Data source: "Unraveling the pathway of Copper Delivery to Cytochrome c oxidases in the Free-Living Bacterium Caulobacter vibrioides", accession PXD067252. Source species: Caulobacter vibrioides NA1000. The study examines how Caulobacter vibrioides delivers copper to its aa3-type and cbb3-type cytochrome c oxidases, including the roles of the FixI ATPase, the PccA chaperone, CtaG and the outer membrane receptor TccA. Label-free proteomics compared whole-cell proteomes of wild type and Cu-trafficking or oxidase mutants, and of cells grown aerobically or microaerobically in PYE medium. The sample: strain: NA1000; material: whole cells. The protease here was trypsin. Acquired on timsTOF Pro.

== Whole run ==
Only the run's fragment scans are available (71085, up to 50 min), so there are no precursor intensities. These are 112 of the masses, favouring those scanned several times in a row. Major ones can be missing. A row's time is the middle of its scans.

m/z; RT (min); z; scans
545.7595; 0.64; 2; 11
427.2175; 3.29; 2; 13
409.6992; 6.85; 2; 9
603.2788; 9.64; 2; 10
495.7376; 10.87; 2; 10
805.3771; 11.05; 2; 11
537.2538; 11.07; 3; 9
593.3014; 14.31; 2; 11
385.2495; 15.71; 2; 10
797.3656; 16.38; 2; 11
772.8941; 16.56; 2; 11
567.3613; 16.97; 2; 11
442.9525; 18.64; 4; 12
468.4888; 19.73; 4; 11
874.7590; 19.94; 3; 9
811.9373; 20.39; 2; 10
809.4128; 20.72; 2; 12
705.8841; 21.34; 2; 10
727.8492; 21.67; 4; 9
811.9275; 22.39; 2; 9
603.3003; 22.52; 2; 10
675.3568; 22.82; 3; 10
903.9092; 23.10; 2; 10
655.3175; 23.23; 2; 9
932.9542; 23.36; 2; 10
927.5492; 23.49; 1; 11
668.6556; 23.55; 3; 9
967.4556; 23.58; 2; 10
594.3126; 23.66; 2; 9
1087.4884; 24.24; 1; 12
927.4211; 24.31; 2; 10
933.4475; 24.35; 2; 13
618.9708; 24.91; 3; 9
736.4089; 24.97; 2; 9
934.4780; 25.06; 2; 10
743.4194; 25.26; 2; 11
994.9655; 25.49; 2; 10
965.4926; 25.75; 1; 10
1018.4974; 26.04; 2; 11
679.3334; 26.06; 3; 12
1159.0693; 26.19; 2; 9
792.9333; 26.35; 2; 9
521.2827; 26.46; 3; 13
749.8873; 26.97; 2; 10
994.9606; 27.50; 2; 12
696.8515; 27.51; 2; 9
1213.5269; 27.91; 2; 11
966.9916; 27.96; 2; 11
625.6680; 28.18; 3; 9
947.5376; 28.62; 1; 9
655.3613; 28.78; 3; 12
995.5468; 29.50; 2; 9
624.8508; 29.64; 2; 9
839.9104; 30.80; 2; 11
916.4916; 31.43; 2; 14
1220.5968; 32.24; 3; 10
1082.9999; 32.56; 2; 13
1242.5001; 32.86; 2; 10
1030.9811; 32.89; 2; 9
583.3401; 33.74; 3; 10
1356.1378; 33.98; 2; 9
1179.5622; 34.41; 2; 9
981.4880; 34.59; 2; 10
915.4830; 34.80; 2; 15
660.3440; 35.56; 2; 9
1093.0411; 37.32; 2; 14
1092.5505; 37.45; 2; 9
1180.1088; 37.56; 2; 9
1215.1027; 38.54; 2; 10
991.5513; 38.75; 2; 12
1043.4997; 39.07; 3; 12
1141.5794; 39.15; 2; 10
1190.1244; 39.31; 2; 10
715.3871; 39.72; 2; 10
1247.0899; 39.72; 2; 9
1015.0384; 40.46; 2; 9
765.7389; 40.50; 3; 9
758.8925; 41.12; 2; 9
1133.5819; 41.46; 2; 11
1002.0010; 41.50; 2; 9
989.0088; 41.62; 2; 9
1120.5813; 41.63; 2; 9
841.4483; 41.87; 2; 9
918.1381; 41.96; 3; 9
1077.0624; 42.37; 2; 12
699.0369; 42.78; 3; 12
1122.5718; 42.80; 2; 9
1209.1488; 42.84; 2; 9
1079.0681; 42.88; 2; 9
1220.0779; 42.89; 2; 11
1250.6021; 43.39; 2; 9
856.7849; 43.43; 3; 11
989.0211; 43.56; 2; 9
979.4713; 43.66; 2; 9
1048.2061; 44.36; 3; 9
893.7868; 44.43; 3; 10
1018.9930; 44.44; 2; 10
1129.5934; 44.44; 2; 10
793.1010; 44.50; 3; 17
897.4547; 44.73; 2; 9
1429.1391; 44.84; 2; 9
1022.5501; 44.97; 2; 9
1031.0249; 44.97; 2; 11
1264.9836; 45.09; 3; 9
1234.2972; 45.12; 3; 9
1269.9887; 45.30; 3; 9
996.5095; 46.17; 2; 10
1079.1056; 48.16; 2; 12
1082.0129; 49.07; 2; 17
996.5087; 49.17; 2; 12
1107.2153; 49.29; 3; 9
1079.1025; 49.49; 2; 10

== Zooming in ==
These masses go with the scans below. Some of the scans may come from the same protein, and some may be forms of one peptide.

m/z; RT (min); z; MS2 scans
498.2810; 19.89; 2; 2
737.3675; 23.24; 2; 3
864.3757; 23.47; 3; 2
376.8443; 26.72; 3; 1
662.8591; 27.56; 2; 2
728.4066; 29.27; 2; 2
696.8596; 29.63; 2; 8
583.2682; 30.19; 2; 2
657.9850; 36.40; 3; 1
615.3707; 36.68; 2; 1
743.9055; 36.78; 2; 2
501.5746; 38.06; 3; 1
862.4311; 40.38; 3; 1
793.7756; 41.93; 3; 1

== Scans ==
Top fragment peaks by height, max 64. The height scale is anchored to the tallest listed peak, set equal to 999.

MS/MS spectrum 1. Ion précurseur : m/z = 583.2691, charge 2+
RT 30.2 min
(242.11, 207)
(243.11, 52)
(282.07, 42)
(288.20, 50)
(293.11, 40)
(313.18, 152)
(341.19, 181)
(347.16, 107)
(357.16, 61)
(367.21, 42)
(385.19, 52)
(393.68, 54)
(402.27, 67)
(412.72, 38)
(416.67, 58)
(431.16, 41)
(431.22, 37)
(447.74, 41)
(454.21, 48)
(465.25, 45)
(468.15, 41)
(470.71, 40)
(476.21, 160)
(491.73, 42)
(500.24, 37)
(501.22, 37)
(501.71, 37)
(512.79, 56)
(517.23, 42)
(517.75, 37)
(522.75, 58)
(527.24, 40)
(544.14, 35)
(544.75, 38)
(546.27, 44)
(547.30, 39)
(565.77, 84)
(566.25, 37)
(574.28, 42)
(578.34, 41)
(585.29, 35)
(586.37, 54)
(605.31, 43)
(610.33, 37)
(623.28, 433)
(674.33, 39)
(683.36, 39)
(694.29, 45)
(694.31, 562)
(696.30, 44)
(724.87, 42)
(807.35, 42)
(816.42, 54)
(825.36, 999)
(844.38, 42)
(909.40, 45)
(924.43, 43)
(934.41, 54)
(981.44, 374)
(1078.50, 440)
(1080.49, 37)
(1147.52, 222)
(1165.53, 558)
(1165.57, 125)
Matches:
1. SPGVMAFEDGR [0.99]
Source protein: Ligand-binding SRPBCC domain protein (CCNA_03880, A0A0H3IA75)
Peak labels: 242.11 b3, 313.18 a4, 341.19 b4, 347.16 y3, 385.19 internal PGVM, 454.21 b5-H2O, 476.21 y4, 623.28 y5, 694.31 y6, 807.35 y7-H2O, 825.36 y7, 924.43 y8, 934.41 b9, 981.44 y9, 1078.50 y10, 1165.53 precursor

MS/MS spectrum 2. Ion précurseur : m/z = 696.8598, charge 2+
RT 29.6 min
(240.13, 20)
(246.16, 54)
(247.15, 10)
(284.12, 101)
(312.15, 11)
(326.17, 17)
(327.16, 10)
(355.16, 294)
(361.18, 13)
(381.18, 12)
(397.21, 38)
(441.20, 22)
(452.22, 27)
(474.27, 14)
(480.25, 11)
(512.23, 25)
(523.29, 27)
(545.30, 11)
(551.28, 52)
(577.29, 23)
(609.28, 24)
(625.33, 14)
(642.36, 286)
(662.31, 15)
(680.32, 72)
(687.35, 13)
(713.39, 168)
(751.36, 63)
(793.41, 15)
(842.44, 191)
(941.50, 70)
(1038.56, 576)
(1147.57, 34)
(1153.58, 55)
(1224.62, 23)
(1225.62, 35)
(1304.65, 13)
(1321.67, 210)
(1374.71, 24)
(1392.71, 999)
Matches:
1. APADPVEAPAIDAR [0.99]
Source protein: Biotin carboxyl carrier protein of acetyl-CoA carboxylase (CCNA_01960, A0A0H3C9I8)
Peak labels: 240.13 b3, 246.16 y2, 284.12 internal PAD, 312.15 internal DPV, 326.17 internal PVE, 355.16 b4, 361.18 y3, 397.21 internal PVEA, 441.20 internal DPVE, 452.22 b5, 474.27 y4, 480.25 internal PADPV, 523.29 a6, 545.30 y5, 551.28 b6, 577.29 y11^2, 609.28 internal PADPVE, 625.33 y6-NH3, 642.36 y6, 662.31 b7-H2O, 680.32 b7, 713.39 y7, 751.36 b8, 842.44 y8, 941.50 y9, 1038.56 y10, 1147.57 b12, 1153.58 y11, 1224.62 y12, 1304.65 y13-NH3, 1321.67 y13, 1392.71 precursor

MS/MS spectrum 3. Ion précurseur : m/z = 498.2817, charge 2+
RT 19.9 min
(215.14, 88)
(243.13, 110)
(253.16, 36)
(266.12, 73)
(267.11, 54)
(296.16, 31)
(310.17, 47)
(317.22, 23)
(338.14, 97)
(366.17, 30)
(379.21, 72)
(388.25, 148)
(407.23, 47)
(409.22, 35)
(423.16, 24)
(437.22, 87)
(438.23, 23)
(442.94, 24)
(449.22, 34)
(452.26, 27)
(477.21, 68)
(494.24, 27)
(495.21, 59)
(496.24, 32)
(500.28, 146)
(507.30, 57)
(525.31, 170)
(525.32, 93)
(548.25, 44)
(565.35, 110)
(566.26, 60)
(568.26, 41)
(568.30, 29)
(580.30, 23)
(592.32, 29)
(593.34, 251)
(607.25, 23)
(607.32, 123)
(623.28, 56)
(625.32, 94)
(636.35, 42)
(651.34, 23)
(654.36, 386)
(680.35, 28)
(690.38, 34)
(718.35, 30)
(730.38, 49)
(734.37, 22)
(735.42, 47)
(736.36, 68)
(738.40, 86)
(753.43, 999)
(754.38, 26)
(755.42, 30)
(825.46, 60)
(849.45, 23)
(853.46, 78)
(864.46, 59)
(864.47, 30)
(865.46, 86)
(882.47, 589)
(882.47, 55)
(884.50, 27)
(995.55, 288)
Matches:
1. IEVEHAGLK [0.99]
Source protein: Biotin carboxyl carrier protein of acetyl-CoA carboxylase (CCNA_01960, A0A0H3C9I8)
Peak labels: 243.13 b2, 266.12 internal HAG, 267.11 internal EH, 317.22 y3, 338.14 internal EHA, 366.17 internal VEH, 379.21 internal HAGL, 388.25 y4, 437.22 internal VEHA, 495.21 internal EVEH, 525.31 y5, 636.35 y6-H2O, 654.36 y6, 718.35 b7-H2O, 735.42 y7-H2O, 736.36 b7, 753.43 y7, 864.46 y8-H2O, 882.47 y8, 995.55 precursor

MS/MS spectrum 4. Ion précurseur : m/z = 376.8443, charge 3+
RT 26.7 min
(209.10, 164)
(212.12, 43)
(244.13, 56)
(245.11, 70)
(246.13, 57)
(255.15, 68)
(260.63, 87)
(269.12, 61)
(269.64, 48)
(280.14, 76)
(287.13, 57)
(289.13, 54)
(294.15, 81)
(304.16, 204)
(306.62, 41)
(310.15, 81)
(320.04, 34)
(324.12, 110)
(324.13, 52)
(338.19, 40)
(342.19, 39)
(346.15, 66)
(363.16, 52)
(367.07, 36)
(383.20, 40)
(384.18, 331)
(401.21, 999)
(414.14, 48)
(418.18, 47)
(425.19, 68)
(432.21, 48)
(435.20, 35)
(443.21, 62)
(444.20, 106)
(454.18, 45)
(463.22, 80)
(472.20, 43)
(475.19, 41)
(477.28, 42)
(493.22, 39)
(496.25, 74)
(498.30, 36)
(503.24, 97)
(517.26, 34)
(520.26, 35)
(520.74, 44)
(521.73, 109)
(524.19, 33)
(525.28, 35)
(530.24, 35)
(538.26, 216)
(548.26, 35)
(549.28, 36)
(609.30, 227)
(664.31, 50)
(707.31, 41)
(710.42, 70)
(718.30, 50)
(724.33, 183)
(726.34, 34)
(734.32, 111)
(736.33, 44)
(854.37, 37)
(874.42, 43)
Matches:
1. AWFDAHPER [0.99]
Source protein: Uncharacterized protein (CCNA_01135, A0A0H3C776)
Peak labels: 209.10 internal AH, 260.63 y4-H2O^2, 269.64 y4^2, 287.13 y2-NH3, 304.16 y2, 324.13 internal DAH, 383.20 y3-H2O, 384.18 y3-NH3, 401.21 y3, 435.20 internal AHPE, 520.26 y4-H2O, 520.74 y8-NH3^2, 538.26 y4, 609.30 y5, 707.31 y6-NH3, 724.33 y6, 854.37 y7-NH3

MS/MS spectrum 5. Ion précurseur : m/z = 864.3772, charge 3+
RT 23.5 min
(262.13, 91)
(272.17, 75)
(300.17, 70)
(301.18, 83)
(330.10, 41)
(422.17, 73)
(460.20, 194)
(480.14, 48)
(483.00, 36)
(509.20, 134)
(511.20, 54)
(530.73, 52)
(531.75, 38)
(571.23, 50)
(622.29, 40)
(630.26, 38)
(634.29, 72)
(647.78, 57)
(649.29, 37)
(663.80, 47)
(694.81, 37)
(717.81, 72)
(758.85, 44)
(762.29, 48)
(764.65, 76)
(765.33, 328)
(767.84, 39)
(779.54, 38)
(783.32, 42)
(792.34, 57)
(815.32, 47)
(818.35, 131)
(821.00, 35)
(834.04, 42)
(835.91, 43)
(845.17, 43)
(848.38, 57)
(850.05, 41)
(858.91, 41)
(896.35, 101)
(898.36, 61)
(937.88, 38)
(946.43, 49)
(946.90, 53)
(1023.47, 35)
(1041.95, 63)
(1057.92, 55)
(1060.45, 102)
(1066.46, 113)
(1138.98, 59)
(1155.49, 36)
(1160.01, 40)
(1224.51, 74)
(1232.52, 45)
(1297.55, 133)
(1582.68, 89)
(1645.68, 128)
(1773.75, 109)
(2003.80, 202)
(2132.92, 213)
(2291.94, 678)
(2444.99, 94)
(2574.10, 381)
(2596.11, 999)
Matches:
1. IWC(cam)KDDQNPHSSNIC(cam)NISC(cam)DK [0.99]
Source protein: Alpha-lactalbumin (LALBA, P00711, Bos taurus), a common contaminant
Peak labels: 262.13 y2, 272.17 a2, 300.17 b2, 422.17 y3, 460.20 b3, 509.20 y4, 530.73 b8^2, 622.29 y5, 647.78 b10^2, 649.29 y11^2, 717.81 y12^2, 764.65 y19^3, 783.32 b13-NH3^2, 818.35 b6, 848.38 b14^2, 896.35 y7, 946.43 b7, 1041.95 b17^2, 1060.45 b8, 1066.46 y18^2, 1297.55 y11, 1582.68 b13, 1645.68 y14, 1773.75 y15, 2003.80 y17, 2291.94 y19, 2444.99 b20

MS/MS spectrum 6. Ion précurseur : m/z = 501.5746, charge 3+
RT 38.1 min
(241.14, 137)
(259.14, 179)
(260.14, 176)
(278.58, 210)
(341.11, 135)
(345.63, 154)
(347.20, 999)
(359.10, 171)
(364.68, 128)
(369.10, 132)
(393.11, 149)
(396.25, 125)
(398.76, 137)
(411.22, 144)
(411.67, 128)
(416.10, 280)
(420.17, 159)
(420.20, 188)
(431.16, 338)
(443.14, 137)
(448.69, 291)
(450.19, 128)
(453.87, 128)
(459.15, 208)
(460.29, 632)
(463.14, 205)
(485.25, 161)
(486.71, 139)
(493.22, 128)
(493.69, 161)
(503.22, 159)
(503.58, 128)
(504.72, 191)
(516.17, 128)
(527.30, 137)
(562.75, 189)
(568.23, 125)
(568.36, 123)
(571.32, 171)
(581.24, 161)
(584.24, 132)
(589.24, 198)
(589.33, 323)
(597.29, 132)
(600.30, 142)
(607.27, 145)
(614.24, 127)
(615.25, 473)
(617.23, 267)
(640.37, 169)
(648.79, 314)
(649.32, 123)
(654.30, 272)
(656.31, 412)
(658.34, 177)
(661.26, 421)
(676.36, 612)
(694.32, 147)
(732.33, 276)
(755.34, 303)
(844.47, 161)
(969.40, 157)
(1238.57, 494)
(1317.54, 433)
Matches:
1. DC(cam)NAVTLPDTLQR [0.60]
Source protein: Tryptophan halogenase superfamily protein (CCNA_01022, A0A0H3C6Y9), if the peptide is right
Peak labels: 443.14 b4-H2O, 661.26 b6, 969.40 b9-NH3

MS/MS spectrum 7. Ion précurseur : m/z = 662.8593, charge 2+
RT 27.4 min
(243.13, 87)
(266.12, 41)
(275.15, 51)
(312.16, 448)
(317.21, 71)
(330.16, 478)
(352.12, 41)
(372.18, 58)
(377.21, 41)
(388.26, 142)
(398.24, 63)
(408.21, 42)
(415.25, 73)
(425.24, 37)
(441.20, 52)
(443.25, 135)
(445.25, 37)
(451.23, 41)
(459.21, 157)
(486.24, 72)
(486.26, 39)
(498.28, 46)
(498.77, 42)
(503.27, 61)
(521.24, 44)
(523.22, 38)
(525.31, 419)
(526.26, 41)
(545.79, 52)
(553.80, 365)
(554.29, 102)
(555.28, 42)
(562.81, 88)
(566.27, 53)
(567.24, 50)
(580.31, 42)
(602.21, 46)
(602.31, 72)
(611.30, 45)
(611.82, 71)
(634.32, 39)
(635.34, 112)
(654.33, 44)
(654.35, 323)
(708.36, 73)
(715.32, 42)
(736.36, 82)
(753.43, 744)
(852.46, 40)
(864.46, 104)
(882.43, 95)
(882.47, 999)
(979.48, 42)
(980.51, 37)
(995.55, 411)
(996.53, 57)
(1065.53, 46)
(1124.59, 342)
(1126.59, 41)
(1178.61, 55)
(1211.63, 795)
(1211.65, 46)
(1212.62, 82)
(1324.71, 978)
Relative to scan 3, the neutral mass is about 329.16 Da heavier. Recurring here: scan 3's y3, y4, y5, y6, y7 and y8. Shifted by that mass: that scan's b7 to 1065.53 (b10 here).
Matches:
1. LSEIEVEHAGLK [0.99]
Source protein: Biotin carboxyl carrier protein of acetyl-CoA carboxylase (CCNA_01960, A0A0H3C9I8)
Peak labels: 243.13 internal EI, 312.16 b3-H2O, 317.21 y3, 330.16 b3, 372.18 internal EIE, 377.21 y7^2, 388.26 y4, 415.25 a4, 425.24 b4-H2O, 443.25 b4, 459.21 internal SEIE, 498.28 y9^2, 525.31 y5, 553.80 y10-H2O^2, 554.29 y10-NH3^2, 562.81 y10^2, 654.35 y6, 753.43 y7, 864.46 y8-H2O, 882.47 y8, 995.55 y9, 1065.53 b10, 1124.59 y10, 1178.61 b11, 1211.63 y11, 1324.71 precursor

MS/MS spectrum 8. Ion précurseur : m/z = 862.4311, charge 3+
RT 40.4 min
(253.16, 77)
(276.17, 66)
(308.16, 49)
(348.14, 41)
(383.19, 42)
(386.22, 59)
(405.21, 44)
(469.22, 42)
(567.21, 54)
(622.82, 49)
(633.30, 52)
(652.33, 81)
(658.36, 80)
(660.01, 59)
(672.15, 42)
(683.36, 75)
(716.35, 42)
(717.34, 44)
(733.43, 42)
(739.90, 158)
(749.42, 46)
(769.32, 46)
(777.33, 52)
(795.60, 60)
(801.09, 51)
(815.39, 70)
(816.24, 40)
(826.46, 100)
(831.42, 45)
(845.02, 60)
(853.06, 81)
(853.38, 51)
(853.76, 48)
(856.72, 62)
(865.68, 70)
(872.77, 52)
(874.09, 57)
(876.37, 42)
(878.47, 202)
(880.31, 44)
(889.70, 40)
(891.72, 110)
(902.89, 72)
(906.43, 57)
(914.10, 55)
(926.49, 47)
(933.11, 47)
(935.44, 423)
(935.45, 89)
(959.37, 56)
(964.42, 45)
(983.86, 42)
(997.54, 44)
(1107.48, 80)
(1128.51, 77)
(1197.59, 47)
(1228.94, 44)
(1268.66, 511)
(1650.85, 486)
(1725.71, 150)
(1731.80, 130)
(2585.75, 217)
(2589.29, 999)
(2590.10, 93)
Matches:
1. LRDPAPVEFKDPLGDPGEGFSWR [0.90]
Source protein: Uncharacterized protein (CCNA_01135, A0A0H3C776)
Peak labels: 253.16 b2-NH3, 383.19 internal DPLG, 652.33 y5, 683.36 b12^2, 739.90 b13^2, 749.42 b7, 878.47 b8, 935.44 y8, 1107.48 y10, 1197.59 b22-NH3^2, 1268.66 b11, 1650.85 b15

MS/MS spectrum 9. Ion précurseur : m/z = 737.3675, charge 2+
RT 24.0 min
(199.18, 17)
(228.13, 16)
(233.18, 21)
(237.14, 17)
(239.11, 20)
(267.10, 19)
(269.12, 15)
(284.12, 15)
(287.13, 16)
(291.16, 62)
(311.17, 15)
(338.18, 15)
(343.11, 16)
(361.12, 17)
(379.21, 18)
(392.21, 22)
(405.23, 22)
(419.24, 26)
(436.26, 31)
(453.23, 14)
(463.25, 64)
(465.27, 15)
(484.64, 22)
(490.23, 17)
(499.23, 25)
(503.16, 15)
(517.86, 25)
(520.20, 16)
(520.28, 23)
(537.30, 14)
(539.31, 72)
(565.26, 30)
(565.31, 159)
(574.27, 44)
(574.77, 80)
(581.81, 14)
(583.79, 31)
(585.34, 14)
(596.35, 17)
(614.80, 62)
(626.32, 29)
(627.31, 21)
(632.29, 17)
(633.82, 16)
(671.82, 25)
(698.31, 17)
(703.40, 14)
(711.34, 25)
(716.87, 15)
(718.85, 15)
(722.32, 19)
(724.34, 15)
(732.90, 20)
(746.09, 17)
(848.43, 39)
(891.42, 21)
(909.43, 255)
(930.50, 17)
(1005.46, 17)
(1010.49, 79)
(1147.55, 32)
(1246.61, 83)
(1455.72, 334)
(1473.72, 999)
Matches:
1. INVHTPADYATSGK [0.99]
Source protein: Alpha/beta family hydrolase (CCNA_00345, A0A0H3C6K7)
Peak labels: 228.13 b2, 291.16 y3, 338.18 internal VHT, 392.21 y4, 463.25 y5, 565.26 y11-H2O^2, 565.31 b5, 574.27 y11^2, 614.80 y12-H2O^2, 626.32 y6, 671.82 y13-H2O^2, 848.43 b8, 891.42 y9-H2O, 909.43 y9, 1010.49 y10, 1147.55 y11, 1246.61 y12

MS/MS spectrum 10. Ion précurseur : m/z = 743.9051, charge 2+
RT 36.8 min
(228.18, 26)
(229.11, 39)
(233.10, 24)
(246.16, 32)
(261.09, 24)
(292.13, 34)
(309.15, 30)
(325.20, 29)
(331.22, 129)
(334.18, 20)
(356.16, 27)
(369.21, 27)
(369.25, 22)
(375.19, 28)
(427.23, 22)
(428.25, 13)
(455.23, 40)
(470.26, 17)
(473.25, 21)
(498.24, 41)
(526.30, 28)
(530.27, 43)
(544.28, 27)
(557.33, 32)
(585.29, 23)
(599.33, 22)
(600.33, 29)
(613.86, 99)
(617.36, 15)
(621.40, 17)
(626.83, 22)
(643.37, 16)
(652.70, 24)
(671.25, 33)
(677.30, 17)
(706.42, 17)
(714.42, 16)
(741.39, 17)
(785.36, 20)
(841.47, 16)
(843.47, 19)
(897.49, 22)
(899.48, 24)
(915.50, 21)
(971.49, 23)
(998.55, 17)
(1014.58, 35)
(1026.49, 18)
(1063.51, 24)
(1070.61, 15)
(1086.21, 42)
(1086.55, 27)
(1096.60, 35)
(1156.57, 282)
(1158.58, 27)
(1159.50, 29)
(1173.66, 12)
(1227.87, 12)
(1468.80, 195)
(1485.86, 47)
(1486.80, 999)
Matches:
1. EMIVVGIEGIDRR [0.90]
Source protein: Alpha/beta family hydrolase (CCNA_00345, A0A0H3C6K7)
Peak labels: 233.10 a2, 261.09 b2, 331.22 y2, 356.16 b3-H2O, 369.25 internal IVVG, 455.23 b4-H2O, 473.25 b4, 557.33 y10^2, 599.33 y5-NH3, 613.86 y11^2, 897.49 y8-H2O, 915.50 y8, 1014.58 y9, 1096.60 y10-NH3, 1156.57 b11, 1486.80 precursor

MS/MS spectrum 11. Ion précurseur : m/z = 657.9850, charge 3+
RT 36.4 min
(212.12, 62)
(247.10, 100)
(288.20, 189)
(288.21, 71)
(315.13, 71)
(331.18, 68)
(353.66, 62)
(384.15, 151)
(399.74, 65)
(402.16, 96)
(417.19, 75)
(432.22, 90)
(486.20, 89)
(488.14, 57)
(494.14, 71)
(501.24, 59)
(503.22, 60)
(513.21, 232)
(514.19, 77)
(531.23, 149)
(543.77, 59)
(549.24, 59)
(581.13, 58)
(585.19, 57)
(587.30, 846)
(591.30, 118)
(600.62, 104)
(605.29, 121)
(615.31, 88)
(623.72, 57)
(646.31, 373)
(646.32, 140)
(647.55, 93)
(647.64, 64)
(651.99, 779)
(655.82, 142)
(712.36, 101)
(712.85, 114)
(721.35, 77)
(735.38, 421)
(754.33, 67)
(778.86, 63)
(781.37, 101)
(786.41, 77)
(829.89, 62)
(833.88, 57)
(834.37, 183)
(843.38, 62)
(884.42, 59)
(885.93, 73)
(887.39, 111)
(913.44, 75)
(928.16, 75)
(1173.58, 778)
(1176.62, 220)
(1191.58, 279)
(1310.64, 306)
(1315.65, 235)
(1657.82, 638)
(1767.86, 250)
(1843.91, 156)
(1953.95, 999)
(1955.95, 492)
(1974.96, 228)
Matches:
1. EGQSFIHPFGHFGQDLR [0.90]
Source protein: Tryptophan halogenase superfamily protein (CCNA_01022, A0A0H3C6Y9)
Peak labels: 288.20 y2, 315.13 b3, 384.15 b4-H2O, 402.16 b4, 531.23 b5-H2O, 549.24 b5, 587.30 y10^2, 651.99 precursor-H2O^3, 655.82 y11^2, 712.36 y12^2, 735.38 y6, 781.37 b7-H2O, 833.88 b15-H2O^2, 834.37 b15-NH3^2, 913.44 y16-NH3^2, 1173.58 y10, 1310.64 y11, 1657.82 y14, 1767.86 y15-H2O

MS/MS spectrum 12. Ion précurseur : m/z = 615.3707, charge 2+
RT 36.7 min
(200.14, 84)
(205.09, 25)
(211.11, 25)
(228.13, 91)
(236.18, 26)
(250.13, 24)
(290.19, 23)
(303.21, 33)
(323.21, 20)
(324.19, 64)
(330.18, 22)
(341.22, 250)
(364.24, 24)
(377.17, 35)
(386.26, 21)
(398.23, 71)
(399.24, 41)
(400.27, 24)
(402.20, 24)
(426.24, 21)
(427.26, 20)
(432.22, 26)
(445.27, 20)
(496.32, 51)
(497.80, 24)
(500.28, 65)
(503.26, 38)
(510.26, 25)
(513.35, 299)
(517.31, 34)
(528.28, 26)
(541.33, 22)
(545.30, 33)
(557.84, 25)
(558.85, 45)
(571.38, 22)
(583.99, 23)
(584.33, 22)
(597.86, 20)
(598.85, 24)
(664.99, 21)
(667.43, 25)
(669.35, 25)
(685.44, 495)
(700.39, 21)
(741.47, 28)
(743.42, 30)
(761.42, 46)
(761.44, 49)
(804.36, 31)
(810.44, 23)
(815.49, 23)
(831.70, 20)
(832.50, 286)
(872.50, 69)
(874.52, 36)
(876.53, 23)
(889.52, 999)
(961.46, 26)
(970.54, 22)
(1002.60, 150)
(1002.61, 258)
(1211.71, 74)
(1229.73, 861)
Matches:
1. NLLGFATPLRK [0.99]
Source protein: FAD-linked oxidoreductase (CCNA_01277, A0A0H3C651)
Peak labels: 200.14 a2, 211.11 b2-NH3, 228.13 b2, 303.21 y2, 323.21 b3-H2O, 324.19 b3-NH3, 341.22 b3, 398.23 b4, 445.27 y8^2, 496.32 y4-NH3, 513.35 y4, 528.28 b5-NH3, 685.44 y6, 832.50 y7, 872.50 y8-NH3, 889.52 y8, 1002.61 y9, 1229.73 precursor

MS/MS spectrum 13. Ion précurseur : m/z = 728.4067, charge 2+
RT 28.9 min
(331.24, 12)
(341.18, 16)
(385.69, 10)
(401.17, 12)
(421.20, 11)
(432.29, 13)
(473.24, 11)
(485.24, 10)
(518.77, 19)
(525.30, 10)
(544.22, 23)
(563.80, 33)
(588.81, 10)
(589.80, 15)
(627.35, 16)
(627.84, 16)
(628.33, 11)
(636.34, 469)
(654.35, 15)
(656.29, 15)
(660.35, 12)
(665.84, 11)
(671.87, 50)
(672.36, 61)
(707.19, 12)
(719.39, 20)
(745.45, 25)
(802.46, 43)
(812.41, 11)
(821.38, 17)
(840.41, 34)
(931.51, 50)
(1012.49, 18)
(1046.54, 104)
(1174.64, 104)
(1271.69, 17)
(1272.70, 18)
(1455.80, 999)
Matches:
1. LAPKDEGELATALK [0.99]
Source protein: FAD-linked oxidoreductase (CCNA_01277, A0A0H3C651)
Peak labels: 341.18 internal PKD, 525.30 b5, 589.80 b12-H2O^2, 627.35 y12-H2O^2, 627.84 y12-NH3^2, 636.34 y12^2, 654.35 b6, 671.87 y13^2, 672.36 y13^2 13C, 745.45 y7, 802.46 y8, 840.41 b8, 931.51 y9, 1046.54 y10, 1174.64 y11, 1271.69 y12, 1455.80 precursor

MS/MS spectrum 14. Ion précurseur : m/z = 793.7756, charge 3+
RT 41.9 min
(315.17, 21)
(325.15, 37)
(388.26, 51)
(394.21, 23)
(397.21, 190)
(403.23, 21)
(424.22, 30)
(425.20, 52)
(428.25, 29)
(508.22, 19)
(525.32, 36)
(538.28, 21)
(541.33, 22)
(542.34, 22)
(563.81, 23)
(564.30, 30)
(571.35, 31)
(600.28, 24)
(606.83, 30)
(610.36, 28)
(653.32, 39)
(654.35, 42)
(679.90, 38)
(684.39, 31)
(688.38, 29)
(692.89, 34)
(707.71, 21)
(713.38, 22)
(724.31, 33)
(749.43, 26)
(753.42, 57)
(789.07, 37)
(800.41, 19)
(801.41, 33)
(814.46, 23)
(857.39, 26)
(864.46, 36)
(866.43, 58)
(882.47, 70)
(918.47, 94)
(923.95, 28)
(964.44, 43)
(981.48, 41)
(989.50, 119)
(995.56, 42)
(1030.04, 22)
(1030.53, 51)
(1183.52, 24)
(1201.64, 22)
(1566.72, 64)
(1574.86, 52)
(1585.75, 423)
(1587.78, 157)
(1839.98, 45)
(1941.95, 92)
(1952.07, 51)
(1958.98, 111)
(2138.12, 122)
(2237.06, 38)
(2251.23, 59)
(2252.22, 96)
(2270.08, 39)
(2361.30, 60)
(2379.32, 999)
Matches:
1. KLADILKDTGLSEIEVEHAGLK [0.45]
2. KIADILKDTGLSEIEVEHAGLK [0.45]
The sequence fits with Ile and with Leu.
Source protein: Biotin carboxyl carrier protein of acetyl-CoA carboxylase (CCNA_01960, A0A0H3C9I8)
Peak labels, assuming the first: 388.26 y4, 428.25 b4, 525.32 y5, 541.33 b5, 654.35 y6, 692.89 b13^2, 713.38 y20^3, 749.43 b14^2, 753.42 y7, 864.46 y8-H2O, 882.47 y8, 995.56 y9, 1952.07 y18, 2138.12 y20, 2251.23 y21, 2252.22 y21 13C, 2379.32 precursor

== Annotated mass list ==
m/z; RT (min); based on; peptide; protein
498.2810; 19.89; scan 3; IEVEHAGLK; Biotin carboxyl carrier protein of acetyl-CoA carboxylase (A0A0H3C9I8)
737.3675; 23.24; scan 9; INVHTPADYATSGK; Alpha/beta family hydrolase (A0A0H3C6K7)
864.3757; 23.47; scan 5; IWC(cam)KDDQNPHSSNIC(cam)NISC(cam)DK; LALBA of Bos taurus, a contaminant
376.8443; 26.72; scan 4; AWFDAHPER; Uncharacterized protein (A0A0H3C776)
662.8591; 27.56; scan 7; LSEIEVEHAGLK; Biotin carboxyl carrier protein of acetyl-CoA carboxylase (A0A0H3C9I8)
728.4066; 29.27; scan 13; LAPKDEGELATALK; FAD-linked oxidoreductase (A0A0H3C651)
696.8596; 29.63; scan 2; APADPVEAPAIDAR; Biotin carboxyl carrier protein of acetyl-CoA carboxylase (A0A0H3C9I8)
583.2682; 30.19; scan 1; SPGVMAFEDGR; Ligand-binding SRPBCC domain protein (A0A0H3IA75)
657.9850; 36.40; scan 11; EGQSFIHPFGHFGQDLR; Tryptophan halogenase superfamily protein (A0A0H3C6Y9)
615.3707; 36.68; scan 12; NLLGFATPLRK; FAD-linked oxidoreductase (A0A0H3C651)
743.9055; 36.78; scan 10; EMIVVGIEGIDRR; Alpha/beta family hydrolase (A0A0H3C6K7)
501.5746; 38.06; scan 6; DC(cam)NAVTLPDTLQR (uncertain); Tryptophan halogenase superfamily protein (A0A0H3C6Y9), if the peptide is right
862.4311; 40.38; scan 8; LRDPAPVEFKDPLGDPGEGFSWR; Uncharacterized protein (A0A0H3C776)
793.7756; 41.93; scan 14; KLADILKDTGLSEIEVEHAGLK (I or L uncertain); Biotin carboxyl carrier protein of acetyl-CoA carboxylase (A0A0H3C9I8)

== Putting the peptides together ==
- Scans 2, 3, 7 and 14: 4 peptides of Biotin carboxyl carrier protein of acetyl-CoA carboxylase (CCNA_01960, A0A0H3C9I8). These scans cover residues 6-19 and 23-44 of its 170 residues.
- Scans 4 and 8: 2 peptides of Uncharacterized protein (CCNA_01135, A0A0H3C776). These scans cover residues 22-30 and 34-56 of its 105 residues.
- Scans 9 and 10: 2 peptides of Alpha/beta family hydrolase (CCNA_00345, A0A0H3C6K7). These scans cover residues 48-61 and 95-107 of its 277 residues.
- Scans 12 and 13: 2 peptides of FAD-linked oxidoreductase (CCNA_01277, A0A0H3C651). These scans cover residues 65-78 and 294-304 of its 468 residues.